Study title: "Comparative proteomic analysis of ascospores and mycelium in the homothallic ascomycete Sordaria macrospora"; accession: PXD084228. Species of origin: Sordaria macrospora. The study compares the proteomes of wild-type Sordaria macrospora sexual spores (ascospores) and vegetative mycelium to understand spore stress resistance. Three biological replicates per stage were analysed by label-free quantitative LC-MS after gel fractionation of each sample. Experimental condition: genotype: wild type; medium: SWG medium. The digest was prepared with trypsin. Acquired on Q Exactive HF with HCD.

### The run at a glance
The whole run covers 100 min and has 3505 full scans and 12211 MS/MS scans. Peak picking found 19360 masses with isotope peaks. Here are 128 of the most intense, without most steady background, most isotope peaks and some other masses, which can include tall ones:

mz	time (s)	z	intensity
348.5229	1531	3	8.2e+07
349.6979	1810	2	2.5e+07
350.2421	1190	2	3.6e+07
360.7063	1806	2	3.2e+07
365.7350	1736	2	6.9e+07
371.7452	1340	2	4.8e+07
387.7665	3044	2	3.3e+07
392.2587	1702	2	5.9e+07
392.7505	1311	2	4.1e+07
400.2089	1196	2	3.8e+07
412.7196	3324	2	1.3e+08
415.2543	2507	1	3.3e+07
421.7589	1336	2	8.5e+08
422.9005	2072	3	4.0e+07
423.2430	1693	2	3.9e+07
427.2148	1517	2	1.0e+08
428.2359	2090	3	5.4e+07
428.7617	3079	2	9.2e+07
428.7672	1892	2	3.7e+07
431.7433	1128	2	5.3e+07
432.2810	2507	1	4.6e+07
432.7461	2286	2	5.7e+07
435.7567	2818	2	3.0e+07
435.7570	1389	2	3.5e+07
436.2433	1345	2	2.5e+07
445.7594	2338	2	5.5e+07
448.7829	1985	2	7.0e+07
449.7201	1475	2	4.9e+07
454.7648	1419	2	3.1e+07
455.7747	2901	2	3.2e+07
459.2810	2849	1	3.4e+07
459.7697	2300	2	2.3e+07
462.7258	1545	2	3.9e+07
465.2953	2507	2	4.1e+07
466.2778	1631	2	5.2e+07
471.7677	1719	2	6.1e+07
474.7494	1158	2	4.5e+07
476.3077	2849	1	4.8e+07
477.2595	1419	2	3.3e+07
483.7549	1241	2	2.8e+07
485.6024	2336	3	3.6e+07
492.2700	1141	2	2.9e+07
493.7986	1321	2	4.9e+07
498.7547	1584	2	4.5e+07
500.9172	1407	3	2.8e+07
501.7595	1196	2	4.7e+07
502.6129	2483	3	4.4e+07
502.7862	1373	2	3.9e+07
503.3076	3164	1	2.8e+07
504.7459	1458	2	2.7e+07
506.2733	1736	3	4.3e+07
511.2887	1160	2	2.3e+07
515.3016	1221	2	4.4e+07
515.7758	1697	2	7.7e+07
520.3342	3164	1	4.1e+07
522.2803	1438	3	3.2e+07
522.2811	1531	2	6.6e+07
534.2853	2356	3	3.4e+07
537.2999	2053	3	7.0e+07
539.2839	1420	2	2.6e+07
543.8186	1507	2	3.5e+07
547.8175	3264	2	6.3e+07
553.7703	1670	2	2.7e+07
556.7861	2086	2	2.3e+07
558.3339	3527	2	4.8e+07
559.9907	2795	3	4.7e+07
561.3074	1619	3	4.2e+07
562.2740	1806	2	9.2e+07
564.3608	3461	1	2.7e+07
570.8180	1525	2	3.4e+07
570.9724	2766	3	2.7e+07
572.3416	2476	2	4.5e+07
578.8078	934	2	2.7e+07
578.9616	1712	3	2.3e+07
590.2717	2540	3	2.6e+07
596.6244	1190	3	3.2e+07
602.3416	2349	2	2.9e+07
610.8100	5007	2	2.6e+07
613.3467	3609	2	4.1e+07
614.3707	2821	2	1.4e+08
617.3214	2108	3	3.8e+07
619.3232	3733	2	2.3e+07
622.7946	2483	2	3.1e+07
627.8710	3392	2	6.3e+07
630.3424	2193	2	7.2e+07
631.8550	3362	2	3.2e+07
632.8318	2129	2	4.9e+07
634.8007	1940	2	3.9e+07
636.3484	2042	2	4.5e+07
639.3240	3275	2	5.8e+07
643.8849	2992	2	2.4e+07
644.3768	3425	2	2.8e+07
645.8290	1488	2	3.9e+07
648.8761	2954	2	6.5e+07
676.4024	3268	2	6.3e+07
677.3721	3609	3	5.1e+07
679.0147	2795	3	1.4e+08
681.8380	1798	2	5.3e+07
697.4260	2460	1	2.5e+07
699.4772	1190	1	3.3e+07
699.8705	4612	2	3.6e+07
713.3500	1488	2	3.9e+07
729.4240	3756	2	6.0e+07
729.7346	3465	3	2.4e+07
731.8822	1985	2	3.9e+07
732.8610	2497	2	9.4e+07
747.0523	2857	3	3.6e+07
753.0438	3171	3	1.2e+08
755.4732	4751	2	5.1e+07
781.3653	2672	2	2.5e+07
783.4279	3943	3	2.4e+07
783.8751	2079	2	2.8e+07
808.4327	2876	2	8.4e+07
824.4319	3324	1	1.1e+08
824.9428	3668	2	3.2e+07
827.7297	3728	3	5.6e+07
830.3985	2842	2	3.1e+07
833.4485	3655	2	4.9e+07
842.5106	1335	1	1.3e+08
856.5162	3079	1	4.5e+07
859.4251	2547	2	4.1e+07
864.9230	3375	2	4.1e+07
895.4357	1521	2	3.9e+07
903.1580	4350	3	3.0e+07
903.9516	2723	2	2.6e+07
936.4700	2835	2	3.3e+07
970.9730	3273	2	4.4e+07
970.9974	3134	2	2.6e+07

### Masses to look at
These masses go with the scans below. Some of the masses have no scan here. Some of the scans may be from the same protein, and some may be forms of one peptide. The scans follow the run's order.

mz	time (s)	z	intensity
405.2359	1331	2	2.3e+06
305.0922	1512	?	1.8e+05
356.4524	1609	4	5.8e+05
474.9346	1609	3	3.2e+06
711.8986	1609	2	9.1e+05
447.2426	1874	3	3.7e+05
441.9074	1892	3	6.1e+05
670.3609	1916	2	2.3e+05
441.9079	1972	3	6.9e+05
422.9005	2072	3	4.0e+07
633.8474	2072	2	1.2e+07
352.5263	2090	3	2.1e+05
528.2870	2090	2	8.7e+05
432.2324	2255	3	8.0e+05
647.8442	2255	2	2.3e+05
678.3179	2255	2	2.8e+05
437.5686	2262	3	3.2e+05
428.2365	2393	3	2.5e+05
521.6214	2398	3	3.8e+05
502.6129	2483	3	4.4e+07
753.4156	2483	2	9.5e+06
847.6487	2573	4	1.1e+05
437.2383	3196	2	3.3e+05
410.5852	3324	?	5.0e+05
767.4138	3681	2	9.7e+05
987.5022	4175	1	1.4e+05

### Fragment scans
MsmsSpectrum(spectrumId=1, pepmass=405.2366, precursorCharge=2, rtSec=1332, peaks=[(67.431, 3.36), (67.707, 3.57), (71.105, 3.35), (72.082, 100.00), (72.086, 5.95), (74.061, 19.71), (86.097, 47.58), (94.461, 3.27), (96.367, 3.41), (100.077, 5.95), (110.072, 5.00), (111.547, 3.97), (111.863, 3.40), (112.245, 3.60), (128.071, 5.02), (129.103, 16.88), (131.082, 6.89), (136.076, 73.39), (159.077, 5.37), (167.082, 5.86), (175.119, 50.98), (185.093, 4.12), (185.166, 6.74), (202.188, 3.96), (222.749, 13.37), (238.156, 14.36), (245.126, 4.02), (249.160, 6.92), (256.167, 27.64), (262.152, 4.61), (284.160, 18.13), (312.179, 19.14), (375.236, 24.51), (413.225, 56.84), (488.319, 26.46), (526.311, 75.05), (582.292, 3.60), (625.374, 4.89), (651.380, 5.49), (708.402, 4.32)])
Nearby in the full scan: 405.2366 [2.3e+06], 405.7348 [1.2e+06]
Proposed peptides: {"[Formyl]-VGVITHR": 0.90}
Peak annotations:
72.08 immonium V
74.06 immonium T
86.10 immonium L/I
100.08 a1
110.07 immonium H
128.07 b1
167.08 b2-H2O
175.12 y1
185.09 b2
256.17 a3
284.16 b3
312.18 y2
413.23 y3
526.31 y4
625.37 y5

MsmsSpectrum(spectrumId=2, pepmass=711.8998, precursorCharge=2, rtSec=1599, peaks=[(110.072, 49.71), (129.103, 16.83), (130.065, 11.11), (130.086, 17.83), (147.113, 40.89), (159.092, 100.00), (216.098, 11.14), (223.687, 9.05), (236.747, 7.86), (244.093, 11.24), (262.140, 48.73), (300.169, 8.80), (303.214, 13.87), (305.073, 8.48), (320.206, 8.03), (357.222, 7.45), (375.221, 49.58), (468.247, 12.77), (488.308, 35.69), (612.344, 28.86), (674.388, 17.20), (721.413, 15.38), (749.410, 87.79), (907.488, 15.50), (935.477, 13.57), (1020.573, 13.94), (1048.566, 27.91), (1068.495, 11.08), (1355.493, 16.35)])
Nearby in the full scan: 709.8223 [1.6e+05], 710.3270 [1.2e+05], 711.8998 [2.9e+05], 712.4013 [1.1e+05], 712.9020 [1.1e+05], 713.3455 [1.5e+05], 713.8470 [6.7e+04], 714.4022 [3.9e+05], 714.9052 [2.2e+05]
Proposed peptides: {"RLSAPSHWLLDK": 0.99}
Peak annotations:
110.07 immonium H
129.10 y1-H2O
130.09 y1-NH3
147.11 y1
159.09 immonium W
262.14 y2
300.17 int WL
357.22 b3
375.22 y3
468.25 b8^2
488.31 y4
612.34 b6
674.39 y5
721.41 a7
749.41 b7
907.49 a8
935.48 b8
1020.57 a9
1048.57 b9

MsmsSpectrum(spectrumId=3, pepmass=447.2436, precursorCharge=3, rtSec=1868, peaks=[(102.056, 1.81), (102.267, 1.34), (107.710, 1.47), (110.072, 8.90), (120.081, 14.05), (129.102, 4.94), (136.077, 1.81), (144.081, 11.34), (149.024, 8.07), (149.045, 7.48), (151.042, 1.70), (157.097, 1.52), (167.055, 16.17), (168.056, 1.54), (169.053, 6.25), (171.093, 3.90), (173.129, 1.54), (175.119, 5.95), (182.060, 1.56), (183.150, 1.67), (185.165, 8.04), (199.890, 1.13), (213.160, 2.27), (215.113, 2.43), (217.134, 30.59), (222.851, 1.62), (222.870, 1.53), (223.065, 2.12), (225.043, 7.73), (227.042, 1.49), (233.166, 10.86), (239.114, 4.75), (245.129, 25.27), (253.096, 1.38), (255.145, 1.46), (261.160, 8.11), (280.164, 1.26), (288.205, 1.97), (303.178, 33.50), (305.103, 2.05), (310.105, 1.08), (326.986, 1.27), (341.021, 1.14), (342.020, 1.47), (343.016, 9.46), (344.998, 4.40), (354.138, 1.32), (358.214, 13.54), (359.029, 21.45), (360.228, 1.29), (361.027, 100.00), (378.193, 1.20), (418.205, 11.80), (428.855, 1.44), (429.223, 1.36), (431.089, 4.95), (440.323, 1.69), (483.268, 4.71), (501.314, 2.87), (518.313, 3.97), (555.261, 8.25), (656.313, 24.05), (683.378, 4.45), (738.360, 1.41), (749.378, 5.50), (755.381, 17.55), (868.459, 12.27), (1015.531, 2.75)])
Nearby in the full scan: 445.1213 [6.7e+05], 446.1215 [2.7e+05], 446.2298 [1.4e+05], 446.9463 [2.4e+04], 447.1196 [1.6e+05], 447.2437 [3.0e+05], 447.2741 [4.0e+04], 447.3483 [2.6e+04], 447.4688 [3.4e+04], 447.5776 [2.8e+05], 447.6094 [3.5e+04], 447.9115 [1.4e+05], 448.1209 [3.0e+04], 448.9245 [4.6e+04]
Proposed peptides: {"GGIPFLVTHD[Carbamidomethyl]AR": 0.30}
Peak annotations:
110.07 immonium H
120.08 immonium F
175.12 y1
358.21 int IPF
360.23 int FLV
378.19 y6^2
418.21 y3
555.26 y4
656.31 y5
738.36 y6-NH3
755.38 y6
868.46 y7
1015.53 y8

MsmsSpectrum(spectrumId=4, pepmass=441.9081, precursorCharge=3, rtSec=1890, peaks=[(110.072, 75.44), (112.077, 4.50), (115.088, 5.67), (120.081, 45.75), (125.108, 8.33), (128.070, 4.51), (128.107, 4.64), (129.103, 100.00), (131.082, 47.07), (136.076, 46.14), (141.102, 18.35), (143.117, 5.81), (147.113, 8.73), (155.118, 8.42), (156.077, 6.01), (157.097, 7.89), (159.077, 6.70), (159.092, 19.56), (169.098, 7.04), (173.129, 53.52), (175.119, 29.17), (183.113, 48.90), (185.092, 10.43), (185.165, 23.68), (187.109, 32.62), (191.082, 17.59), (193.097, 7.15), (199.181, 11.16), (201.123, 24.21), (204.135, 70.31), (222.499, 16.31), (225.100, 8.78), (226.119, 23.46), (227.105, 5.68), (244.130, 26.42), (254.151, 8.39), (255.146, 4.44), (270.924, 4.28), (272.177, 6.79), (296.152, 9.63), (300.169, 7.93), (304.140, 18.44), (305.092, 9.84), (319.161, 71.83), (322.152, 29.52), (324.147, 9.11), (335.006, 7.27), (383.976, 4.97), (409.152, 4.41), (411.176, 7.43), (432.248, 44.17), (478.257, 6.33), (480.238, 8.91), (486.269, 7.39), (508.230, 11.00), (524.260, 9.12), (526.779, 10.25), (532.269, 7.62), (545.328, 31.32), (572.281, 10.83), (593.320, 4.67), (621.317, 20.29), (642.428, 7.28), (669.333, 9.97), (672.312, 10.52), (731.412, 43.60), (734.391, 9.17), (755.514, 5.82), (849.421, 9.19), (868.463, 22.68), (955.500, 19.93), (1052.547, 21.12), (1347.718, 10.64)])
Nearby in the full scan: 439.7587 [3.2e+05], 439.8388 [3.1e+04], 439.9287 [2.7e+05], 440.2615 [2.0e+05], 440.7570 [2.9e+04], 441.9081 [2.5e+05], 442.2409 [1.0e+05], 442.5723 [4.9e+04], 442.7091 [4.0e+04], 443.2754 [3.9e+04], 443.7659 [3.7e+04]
Proposed peptides: {"LSAPSHWLLD[Carbamidomethyl]K": 0.45, "LSAPSHWLLDK[Carbamidomethyl]": 0.30}
Peak annotations (best match):
110.07 immonium H
129.10 y1-H2O
147.11 y1
159.09 immonium W
173.13 a2
183.11 b2-H2O
201.12 b2
254.15 b3-H2O
304.14 int PSH-H2O
319.16 y2
322.15 int PSH
411.18 int SHW
432.25 y3
478.26 y7^2
508.23 int PSHW
524.26 int SHWL
526.78 y8^2
545.33 y4
621.32 int PSHWL
731.41 y5
868.46 y6
955.50 y7
1052.55 y8

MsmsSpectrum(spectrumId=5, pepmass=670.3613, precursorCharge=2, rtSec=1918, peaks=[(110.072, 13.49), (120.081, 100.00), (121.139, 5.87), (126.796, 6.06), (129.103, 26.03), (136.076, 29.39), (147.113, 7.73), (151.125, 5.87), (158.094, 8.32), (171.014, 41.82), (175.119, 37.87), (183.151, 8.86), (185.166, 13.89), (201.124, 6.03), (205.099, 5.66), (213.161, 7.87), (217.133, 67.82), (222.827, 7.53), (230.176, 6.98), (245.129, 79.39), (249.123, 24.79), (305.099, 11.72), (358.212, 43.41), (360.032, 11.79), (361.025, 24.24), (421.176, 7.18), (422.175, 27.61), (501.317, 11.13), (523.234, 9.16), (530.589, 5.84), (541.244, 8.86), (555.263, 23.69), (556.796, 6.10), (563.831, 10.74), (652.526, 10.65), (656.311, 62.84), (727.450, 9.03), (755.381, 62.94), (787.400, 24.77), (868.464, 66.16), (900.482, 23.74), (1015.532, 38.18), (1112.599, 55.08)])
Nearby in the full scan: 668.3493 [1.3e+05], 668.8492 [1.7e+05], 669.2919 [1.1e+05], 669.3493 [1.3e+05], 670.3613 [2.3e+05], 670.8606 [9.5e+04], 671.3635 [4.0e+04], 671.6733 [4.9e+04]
Proposed peptides: {"GGIPFLVTH[Carbamidomethyl]DAR": 0.50, "GGIPFLVTHD[Carbamidomethyl]AR": 0.25}
Peak annotations (best match):
110.07 immonium H
120.08 immonium F
158.09 y1-NH3
175.12 y1
185.17 int LV-CO
201.12 int VT
213.16 int LV
217.13 int PF-CO
245.13 int PF
358.21 int IPF
555.26 y4
556.80 y9^2
656.31 y5
755.38 y6
868.46 y7
1015.53 y8

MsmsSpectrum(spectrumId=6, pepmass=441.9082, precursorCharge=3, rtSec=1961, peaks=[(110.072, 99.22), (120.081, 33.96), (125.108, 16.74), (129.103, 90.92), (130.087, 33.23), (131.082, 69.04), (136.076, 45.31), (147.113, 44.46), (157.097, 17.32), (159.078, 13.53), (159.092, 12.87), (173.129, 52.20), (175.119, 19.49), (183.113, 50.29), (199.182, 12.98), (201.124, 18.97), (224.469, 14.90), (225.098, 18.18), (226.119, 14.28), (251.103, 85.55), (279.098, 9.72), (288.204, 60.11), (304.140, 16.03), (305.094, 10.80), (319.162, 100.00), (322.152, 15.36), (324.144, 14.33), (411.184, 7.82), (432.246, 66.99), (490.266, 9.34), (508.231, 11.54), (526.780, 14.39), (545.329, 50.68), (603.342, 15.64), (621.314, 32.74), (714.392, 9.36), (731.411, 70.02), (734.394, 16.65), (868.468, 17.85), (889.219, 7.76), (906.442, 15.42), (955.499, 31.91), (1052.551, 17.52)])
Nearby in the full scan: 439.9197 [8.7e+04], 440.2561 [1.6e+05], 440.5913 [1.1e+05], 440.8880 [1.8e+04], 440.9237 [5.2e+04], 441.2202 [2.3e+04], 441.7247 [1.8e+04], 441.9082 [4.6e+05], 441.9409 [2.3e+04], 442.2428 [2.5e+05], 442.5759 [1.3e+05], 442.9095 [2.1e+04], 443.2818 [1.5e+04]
Proposed peptides: {"LSAPSHWLLD[Carbamidomethyl]K": 0.90}
Peak annotations:
110.07 immonium H
129.10 y1-H2O
130.09 y1-NH3
131.08 int SA-CO
147.11 y1
159.08 int SA
159.09 immonium W
173.13 a2
183.11 b2-H2O
201.12 b2
225.10 int SH
304.14 int PSH-H2O
319.16 y2
322.15 int PSH
324.14 int HW
432.25 y3
508.23 int PSHW
526.78 y8^2
545.33 y4
621.31 int PSHWL
731.41 y5
734.39 int PSHWLL
868.47 y6
955.50 y7
1052.55 y8

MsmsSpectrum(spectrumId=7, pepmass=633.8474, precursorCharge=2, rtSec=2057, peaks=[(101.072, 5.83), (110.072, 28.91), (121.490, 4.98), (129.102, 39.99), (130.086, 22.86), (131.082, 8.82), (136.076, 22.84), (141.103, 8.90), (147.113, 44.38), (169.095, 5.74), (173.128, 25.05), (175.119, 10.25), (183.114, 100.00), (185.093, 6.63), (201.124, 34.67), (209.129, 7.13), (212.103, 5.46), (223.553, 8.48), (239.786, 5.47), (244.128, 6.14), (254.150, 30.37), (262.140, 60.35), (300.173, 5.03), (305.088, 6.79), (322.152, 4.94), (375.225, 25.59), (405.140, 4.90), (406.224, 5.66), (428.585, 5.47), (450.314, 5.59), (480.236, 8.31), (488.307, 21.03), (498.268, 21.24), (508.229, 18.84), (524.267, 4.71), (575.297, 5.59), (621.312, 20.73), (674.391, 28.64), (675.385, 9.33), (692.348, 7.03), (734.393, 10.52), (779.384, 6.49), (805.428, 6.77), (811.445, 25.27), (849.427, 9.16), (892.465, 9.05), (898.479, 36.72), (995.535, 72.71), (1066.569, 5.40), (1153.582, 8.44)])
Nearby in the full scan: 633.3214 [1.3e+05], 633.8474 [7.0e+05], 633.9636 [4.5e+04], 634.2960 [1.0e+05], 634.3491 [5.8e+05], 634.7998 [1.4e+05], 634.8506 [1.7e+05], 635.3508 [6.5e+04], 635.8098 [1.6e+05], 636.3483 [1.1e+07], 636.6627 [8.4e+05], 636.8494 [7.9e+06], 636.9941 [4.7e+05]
Compared with scan 6, this peptide measures about 57.02 Da lighter. The peaks in common include that scan's b2 and y1. Moved by the same mass: scan 6's y2 to 262.14, y3 to 375.23, y4 to 488.31, y5 to 674.39, y6 to 811.45.
Proposed peptides: {"LSAPSHWLLDK": 0.99}
Peak annotations:
110.07 immonium H
129.10 y1-H2O
130.09 y1-NH3
147.11 y1
173.13 a2
183.11 b2-H2O
185.09 int PS
201.12 b2
244.13 y2-H2O
254.15 b3-H2O
262.14 y2
300.17 int WL
322.15 int PSH
375.23 y3
406.22 y6^2
488.31 y4
498.27 y8^2
508.23 int PSHW
575.30 b6-H2O
621.31 int PSHWL
674.39 y5
779.38 b7
811.45 y6
892.47 b8
898.48 y7
995.54 y8
1066.57 y9

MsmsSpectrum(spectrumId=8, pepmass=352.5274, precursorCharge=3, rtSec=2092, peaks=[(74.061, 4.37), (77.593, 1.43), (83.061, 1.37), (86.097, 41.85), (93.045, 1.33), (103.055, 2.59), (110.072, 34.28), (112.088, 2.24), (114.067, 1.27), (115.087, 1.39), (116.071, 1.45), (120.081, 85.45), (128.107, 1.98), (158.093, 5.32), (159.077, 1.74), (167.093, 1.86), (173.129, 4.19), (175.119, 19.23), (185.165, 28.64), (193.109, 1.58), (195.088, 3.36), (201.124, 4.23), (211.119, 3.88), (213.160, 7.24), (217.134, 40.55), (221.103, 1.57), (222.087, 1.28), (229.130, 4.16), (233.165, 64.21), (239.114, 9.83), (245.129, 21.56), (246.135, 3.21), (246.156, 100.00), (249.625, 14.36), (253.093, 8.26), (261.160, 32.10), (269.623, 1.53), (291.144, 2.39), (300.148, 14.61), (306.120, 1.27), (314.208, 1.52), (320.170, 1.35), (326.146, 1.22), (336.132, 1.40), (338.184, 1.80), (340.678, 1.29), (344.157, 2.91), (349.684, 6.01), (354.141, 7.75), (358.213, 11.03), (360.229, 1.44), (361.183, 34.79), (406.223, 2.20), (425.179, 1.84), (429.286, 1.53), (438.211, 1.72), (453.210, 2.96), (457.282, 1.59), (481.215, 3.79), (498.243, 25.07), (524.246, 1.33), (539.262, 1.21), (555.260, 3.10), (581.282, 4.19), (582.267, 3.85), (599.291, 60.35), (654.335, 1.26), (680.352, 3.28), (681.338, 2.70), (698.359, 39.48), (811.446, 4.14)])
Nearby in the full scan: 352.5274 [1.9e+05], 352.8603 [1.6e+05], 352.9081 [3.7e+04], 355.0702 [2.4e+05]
Proposed peptides: {"PFLVTHDAR": 0.99}
Peak annotations:
74.06 immonium T
86.10 immonium L/I
110.07 immonium H
112.09 immonium R-NH3
120.08 immonium F
158.09 y1-NH3
173.13 int VT-CO
175.12 y1
185.17 int LV-CO
201.12 int VT
211.12 int TH-CO
213.16 int LV
217.13 a2
221.10 int TH-H2O
229.13 y2-NH3
233.17 int FL-CO
239.11 int TH
245.13 b2
246.16 y2
249.63 y4^2
253.09 int HD
261.16 int FL
291.14 y5-H2O^2
300.15 y5^2
314.21 int LVT
320.17 int VTH-H2O
336.13 int THD-H2O
338.18 int VTH
340.68 y6-H2O^2
344.16 y3-NH3
349.68 y6^2
354.14 int THD
358.21 b3
360.23 int FLV
361.18 y3
406.22 y7^2
425.18 int THDA
429.29 a4
453.21 int VTHD
457.28 b4
481.22 y4-NH3
498.24 y4
581.28 y5-H2O
582.27 y5-NH3
599.29 y5
680.35 y6-H2O
681.34 y6-NH3
698.36 y6
811.45 y7

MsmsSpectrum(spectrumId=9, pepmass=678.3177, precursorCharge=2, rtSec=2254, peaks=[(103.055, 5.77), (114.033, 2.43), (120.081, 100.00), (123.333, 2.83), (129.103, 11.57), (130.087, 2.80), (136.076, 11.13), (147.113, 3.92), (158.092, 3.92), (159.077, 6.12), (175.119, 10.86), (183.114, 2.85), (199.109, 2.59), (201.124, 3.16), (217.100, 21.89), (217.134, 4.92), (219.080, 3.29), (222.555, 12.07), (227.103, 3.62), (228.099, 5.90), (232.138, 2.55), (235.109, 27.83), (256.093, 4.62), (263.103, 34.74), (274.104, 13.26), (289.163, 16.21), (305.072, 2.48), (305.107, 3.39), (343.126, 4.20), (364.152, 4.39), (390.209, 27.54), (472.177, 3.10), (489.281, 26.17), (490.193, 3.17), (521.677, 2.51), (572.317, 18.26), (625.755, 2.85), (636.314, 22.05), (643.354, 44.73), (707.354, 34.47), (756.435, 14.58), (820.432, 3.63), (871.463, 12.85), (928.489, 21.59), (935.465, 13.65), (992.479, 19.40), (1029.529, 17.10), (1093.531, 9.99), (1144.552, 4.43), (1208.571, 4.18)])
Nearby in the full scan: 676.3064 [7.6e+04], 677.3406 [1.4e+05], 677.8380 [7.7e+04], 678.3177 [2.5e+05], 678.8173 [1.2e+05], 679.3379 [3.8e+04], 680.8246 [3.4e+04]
Proposed peptides: {"FDTGS[Formyl]IAM[Oxidation]VTGGR": 0.90}
Peak annotations:
120.08 immonium F
158.09 y1-NH3
159.08 int TG
175.12 y1
183.11 int VT-H2O
201.12 int VT
219.08 int AM[Oxidation]
232.14 y2
235.11 a2
256.09 int DTG-H2O
263.10 b2
274.10 int DTG
289.16 y3
364.15 b3
390.21 y4
489.28 y5
572.32 y6-CH4SO
636.31 y6
643.35 y7-CH4SO
707.35 y7
756.44 y8-CH4SO
820.43 y8
871.46 y9-CH4SO
928.49 y10-CH4SO
935.47 y9
992.48 y10
1029.53 y11-CH4SO
1093.53 y11
1208.57 y12

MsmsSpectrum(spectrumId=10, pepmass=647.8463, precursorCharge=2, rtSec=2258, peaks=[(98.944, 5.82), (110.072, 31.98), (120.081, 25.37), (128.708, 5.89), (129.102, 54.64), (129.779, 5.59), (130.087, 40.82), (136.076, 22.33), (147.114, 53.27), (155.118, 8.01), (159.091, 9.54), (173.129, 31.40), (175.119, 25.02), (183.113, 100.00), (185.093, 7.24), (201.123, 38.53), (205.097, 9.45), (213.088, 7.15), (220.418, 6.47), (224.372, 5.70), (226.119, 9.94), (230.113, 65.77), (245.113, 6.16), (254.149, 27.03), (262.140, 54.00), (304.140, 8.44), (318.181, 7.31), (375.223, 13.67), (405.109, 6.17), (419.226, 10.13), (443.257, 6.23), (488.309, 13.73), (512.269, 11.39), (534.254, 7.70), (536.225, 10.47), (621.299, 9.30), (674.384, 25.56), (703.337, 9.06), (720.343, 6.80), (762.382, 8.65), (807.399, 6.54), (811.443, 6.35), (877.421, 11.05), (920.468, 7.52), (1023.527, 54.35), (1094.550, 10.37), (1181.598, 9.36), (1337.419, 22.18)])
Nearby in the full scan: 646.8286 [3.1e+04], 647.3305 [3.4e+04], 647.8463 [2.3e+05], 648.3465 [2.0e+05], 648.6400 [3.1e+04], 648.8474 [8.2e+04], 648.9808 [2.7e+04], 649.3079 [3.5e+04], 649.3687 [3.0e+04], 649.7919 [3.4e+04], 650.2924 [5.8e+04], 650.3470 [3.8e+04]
Against scan 7, this peptide measures about 28.00 Da heavier. Recurring here: that scan's b2, y1, y2, y3, y4, y5 and y6. Shifted by that mass, divided by the ion's charge: that scan's b8 to 920.47, y8 to 1023.53, y8^2 to 512.27, y9 to 1094.55.
Proposed peptides: {"LSAPS[Formyl]HWLLDK": 0.90}
Peak annotations:
110.07 immonium H
129.10 y1-H2O
130.09 y1-NH3
147.11 y1
159.09 immonium W
173.13 a2
183.11 b2-H2O
185.09 int PS[Formyl]-CO
201.12 b2
213.09 int PS[Formyl]
245.11 y2-NH3
254.15 b3-H2O
262.14 y2
375.22 y3
488.31 y4
512.27 y8^2
536.23 int PS[Formyl]HW
621.30 b6
674.38 y5
811.44 y6
920.47 b8
1023.53 y8
1094.55 y9
1181.60 y10

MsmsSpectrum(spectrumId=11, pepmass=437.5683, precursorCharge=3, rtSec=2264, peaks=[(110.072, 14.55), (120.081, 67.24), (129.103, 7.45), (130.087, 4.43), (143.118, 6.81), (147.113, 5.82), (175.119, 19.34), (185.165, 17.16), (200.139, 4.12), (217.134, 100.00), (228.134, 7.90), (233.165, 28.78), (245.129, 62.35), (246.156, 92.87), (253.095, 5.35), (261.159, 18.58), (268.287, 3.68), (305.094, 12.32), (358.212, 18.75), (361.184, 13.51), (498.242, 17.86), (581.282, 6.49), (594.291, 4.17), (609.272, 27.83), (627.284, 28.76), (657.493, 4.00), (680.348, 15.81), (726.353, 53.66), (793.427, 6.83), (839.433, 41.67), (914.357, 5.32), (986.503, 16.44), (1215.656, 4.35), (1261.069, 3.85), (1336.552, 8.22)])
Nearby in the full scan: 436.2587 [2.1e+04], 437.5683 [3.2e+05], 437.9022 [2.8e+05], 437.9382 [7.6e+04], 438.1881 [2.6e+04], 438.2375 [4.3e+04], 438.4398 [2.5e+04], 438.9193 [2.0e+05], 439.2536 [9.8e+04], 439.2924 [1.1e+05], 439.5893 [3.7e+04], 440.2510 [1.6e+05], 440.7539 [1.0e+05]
Against scan 8, this peptide measures about 255.12 Da heavier. Recurring here: scan 8's y1, y2, y3 and y4.
Proposed peptides: {"GGIPFLVT[Formyl]HDAR": 0.90}
Peak annotations:
110.07 immonium H
120.08 immonium F
175.12 y1
200.14 a3
217.13 int PF-CO
228.13 b3
233.17 int FL-CO
245.13 int PF
246.16 y2
253.10 int HD
261.16 int FL
358.21 int IPF
361.18 y3
498.24 y4
609.27 y5-H2O
627.28 y5
726.35 y6
839.43 y7
986.50 y8

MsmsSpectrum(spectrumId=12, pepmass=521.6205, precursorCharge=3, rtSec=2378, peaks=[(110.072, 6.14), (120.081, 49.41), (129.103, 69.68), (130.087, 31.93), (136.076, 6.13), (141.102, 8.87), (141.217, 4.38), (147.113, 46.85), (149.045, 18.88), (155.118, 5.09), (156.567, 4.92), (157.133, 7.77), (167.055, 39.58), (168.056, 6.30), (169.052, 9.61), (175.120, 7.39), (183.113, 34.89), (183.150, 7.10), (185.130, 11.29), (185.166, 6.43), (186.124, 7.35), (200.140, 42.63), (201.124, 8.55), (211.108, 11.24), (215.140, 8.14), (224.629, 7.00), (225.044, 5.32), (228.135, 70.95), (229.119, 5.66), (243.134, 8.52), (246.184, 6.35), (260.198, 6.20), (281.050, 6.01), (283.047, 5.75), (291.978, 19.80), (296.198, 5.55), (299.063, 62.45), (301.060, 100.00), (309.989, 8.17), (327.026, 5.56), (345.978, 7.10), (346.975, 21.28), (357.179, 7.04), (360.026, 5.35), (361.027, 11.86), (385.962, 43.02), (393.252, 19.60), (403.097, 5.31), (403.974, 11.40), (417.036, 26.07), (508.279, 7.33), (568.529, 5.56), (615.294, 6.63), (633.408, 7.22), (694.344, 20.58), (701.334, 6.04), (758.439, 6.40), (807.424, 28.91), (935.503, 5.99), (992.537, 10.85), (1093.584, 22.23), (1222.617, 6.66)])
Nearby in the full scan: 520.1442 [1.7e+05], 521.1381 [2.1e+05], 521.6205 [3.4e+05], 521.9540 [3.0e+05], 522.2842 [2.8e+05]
Proposed peptides: {"INLETGKIE[Carbamidomethyl]DFVK": 0.70, "INLETGKIED[Carbamidomethyl]FVK": 0.05}
Peak annotations (best match):
120.08 immonium F
129.10 y1-H2O
130.09 y1-NH3
147.11 y1
200.14 a2
211.11 b2-NH3
228.14 b2
246.18 y2
357.18 int NLE
393.25 y3
508.28 y4
694.34 y5
807.42 y6
935.50 y7
992.54 y8
1093.58 y9
1222.62 y10

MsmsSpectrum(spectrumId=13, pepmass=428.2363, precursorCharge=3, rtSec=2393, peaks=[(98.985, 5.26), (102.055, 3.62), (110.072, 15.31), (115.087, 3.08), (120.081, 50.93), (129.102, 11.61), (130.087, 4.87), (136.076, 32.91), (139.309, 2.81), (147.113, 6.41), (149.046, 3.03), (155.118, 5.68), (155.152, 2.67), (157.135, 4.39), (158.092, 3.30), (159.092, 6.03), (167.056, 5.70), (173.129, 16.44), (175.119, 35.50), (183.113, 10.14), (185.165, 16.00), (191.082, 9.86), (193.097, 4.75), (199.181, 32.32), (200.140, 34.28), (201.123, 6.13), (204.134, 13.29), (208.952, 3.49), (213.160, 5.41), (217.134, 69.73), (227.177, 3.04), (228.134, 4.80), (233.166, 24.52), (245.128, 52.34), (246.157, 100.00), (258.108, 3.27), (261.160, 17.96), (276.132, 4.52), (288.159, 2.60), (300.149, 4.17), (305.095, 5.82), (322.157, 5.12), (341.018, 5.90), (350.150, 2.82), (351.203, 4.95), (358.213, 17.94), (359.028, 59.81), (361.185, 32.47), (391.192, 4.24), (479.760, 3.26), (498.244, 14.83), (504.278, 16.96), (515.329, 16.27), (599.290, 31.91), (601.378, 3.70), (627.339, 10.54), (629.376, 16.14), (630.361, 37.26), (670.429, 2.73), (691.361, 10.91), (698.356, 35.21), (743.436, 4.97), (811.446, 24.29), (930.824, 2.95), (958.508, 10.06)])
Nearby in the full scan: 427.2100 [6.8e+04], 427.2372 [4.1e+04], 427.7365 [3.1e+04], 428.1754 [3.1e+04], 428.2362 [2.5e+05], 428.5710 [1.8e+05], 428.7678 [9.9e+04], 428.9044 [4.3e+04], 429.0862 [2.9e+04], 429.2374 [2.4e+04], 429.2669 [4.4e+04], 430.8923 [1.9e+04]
Compared with scan 11, the neutral mass is about 28.00 Da lighter. Shared peaks include scan 11's b3, y1, y2, y3 and y4. Moved by the same mass: scan 11's y5 to 599.29, y6 to 698.36, y7 to 811.45, y8 to 958.51.
Proposed peptides: {"GGIPFLVTHDAR": 0.99}
Peak annotations:
110.07 immonium H
120.08 immonium F
158.09 y1-NH3
175.12 y1
200.14 a3
228.13 b3
246.16 y2
300.15 y5^2
358.21 int IPF
361.19 y3
479.76 y8^2
498.24 y4
599.29 y5
698.36 y6
811.45 y7
958.51 y8

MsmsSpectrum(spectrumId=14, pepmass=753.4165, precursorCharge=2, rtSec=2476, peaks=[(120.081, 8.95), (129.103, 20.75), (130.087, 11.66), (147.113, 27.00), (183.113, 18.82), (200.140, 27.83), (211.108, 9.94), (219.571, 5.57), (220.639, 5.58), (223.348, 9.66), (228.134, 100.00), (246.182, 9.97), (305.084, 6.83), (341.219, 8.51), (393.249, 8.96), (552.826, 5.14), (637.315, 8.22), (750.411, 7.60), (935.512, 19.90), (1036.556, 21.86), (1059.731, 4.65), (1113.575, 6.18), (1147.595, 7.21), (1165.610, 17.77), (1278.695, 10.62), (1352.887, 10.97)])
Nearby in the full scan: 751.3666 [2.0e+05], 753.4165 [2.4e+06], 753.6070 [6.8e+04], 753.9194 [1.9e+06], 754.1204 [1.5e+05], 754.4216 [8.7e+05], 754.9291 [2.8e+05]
Proposed peptides: {"INLETGKIEDFVK": 0.99}
Peak annotations:
120.08 immonium F
129.10 y1-H2O
130.09 y1-NH3
147.11 y1
200.14 a2
211.11 b2-NH3
228.13 b2
246.18 y2
341.22 b3
393.25 y3
637.32 y5
750.41 y6
935.51 y8
1036.56 y9
1113.58 b10
1147.60 y10-H2O
1165.61 y10
1278.70 y11

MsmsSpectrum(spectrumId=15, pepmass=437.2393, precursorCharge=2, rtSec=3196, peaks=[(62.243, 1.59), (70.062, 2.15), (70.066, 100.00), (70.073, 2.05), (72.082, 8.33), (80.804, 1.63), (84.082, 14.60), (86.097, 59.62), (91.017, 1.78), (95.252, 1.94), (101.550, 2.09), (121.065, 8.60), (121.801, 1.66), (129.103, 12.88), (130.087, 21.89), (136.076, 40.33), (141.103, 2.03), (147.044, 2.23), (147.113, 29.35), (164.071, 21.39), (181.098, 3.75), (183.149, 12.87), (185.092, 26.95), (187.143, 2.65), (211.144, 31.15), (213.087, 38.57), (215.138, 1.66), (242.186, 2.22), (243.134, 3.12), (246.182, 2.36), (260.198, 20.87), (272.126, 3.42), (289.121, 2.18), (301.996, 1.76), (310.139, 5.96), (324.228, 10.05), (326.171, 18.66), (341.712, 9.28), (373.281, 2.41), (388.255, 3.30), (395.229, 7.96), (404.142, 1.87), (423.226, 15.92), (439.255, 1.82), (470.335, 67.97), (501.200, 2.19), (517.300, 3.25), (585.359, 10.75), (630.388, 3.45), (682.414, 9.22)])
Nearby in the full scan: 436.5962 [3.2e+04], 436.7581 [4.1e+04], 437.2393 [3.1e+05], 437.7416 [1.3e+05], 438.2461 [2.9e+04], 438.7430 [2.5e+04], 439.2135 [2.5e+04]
Proposed peptides: {"[Formyl]-YPDPLIK": 0.90}
Peak annotations:
70.07 immonium P
84.08 immonium K-NH3
86.10 immonium L/I
129.10 y1-H2O
130.09 y1-NH3
136.08 immonium Y
147.11 y1
164.07 a1
183.15 int PL-CO
185.09 int PD-CO
211.14 int PL
213.09 int PD
242.19 y2-H2O
260.20 y2
289.12 b2
310.14 int PDP
324.23 int PLI
326.17 int DPL
341.71 y6^2
373.28 y3
404.14 b3
423.23 int PDPL
439.26 int DPLI
470.34 y4
501.20 b4
585.36 y5
682.41 y6

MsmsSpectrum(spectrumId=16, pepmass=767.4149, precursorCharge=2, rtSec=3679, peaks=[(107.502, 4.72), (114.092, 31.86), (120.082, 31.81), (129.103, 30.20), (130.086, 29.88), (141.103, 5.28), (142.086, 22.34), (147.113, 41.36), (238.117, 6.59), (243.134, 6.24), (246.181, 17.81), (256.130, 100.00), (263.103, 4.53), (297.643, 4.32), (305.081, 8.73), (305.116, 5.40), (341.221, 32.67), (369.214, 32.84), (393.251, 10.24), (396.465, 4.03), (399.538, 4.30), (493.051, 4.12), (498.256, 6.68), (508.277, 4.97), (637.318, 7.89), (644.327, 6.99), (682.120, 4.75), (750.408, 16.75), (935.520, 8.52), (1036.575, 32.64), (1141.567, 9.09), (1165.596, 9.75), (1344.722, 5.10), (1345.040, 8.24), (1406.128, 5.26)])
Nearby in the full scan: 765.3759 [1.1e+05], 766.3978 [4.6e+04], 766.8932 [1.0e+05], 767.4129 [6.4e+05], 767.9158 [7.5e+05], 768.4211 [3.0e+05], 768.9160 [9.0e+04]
Relative to scan 14, the neutral mass is about 28.00 Da heavier. Shared peaks include scan 14's y1, y2, y3, y5, y6, y8, y9 and y10. Shifted by that mass: scan 14's b2 to 256.13, b3 to 369.21, b10 to 1141.57.
Proposed peptides: {"[Formyl]-INLETGKIEDFVK": 0.90}
Peak annotations:
114.09 a1
120.08 immonium F
129.10 y1-H2O
130.09 y1-NH3
142.09 b1
147.11 y1
238.12 b2-H2O
243.13 int LE
246.18 y2
256.13 b2
263.10 int DF
341.22 a3
369.21 b3
393.25 y3
498.26 b4
508.28 y4
637.32 y5
750.41 y6
935.52 y8
1036.58 y9
1141.57 b10
1165.60 y10

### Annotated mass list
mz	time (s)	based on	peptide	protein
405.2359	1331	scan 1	[Formyl]-VGVITHR	40S ribosomal protein S4 (A0A8S9A292)
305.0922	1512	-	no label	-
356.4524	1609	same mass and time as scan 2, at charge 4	RLSAPSHWLLDK	40S ribosomal protein S4 (A0A8S9A292)
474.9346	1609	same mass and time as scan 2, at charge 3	RLSAPSHWLLDK	40S ribosomal protein S4 (A0A8S9A292)
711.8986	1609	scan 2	RLSAPSHWLLDK	40S ribosomal protein S4 (A0A8S9A292)
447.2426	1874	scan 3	GGIPFLVTHD[Carbamidomethyl]AR (only a guess)	40S ribosomal protein S4 (A0A8S9A292), if the peptide is right
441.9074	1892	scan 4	LSAPSHWLLD[Carbamidomethyl]K (only a guess)	40S ribosomal protein S4 (A0A8S9A292), if the peptide is right
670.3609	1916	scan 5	GGIPFLVTH[Carbamidomethyl]DAR (only a guess)	40S ribosomal protein S4 (A0A8S9A292), if the peptide is right
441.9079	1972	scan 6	LSAPSHWLLD[Carbamidomethyl]K	40S ribosomal protein S4 (A0A8S9A292)
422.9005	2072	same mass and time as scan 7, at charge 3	LSAPSHWLLDK	40S ribosomal protein S4 (A0A8S9A292)
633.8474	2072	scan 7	LSAPSHWLLDK	40S ribosomal protein S4 (A0A8S9A292)
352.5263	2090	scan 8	PFLVTHDAR	40S ribosomal protein S4 (A0A8S9A292)
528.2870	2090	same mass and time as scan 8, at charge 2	PFLVTHDAR	40S ribosomal protein S4 (A0A8S9A292)
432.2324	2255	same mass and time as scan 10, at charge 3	LSAPS[Formyl]HWLLDK	40S ribosomal protein S4 (A0A8S9A292)
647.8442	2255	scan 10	LSAPS[Formyl]HWLLDK	40S ribosomal protein S4 (A0A8S9A292)
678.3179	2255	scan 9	FDTGS[Formyl]IAM[Oxidation]VTGGR	40S ribosomal protein S4 (A0A8S9A292)
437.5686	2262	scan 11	GGIPFLVT[Formyl]HDAR	40S ribosomal protein S4 (A0A8S9A292)
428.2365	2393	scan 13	GGIPFLVTHDAR	40S ribosomal protein S4 (A0A8S9A292)
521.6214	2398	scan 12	INLETGKIE[Carbamidomethyl]DFVK (uncertain)	40S ribosomal protein S4 (A0A8S9A292), if the peptide is right
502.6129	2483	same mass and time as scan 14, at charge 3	INLETGKIEDFVK	40S ribosomal protein S4 (A0A8S9A292)
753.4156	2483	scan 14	INLETGKIEDFVK	40S ribosomal protein S4 (A0A8S9A292)
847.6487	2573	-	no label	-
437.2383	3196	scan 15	[Formyl]-YPDPLIK	40S ribosomal protein S4 (A0A8S9A292)
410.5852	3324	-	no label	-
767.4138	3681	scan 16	[Formyl]-INLETGKIEDFVK	40S ribosomal protein S4 (A0A8S9A292)
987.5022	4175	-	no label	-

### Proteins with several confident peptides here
- Scans 1, 2, 6, 7, 8, 9, 10, 11, 13, 14, 15 and 16: 8 peptides of 40S ribosomal protein S4 (SMACR_05267, A0A8S9A292). These scans cover residues 11-22, 134-145, 149-155, 162-187 and 192-198 of its 261 residues. Scans 3, 4, 5 and 12 may belong here too.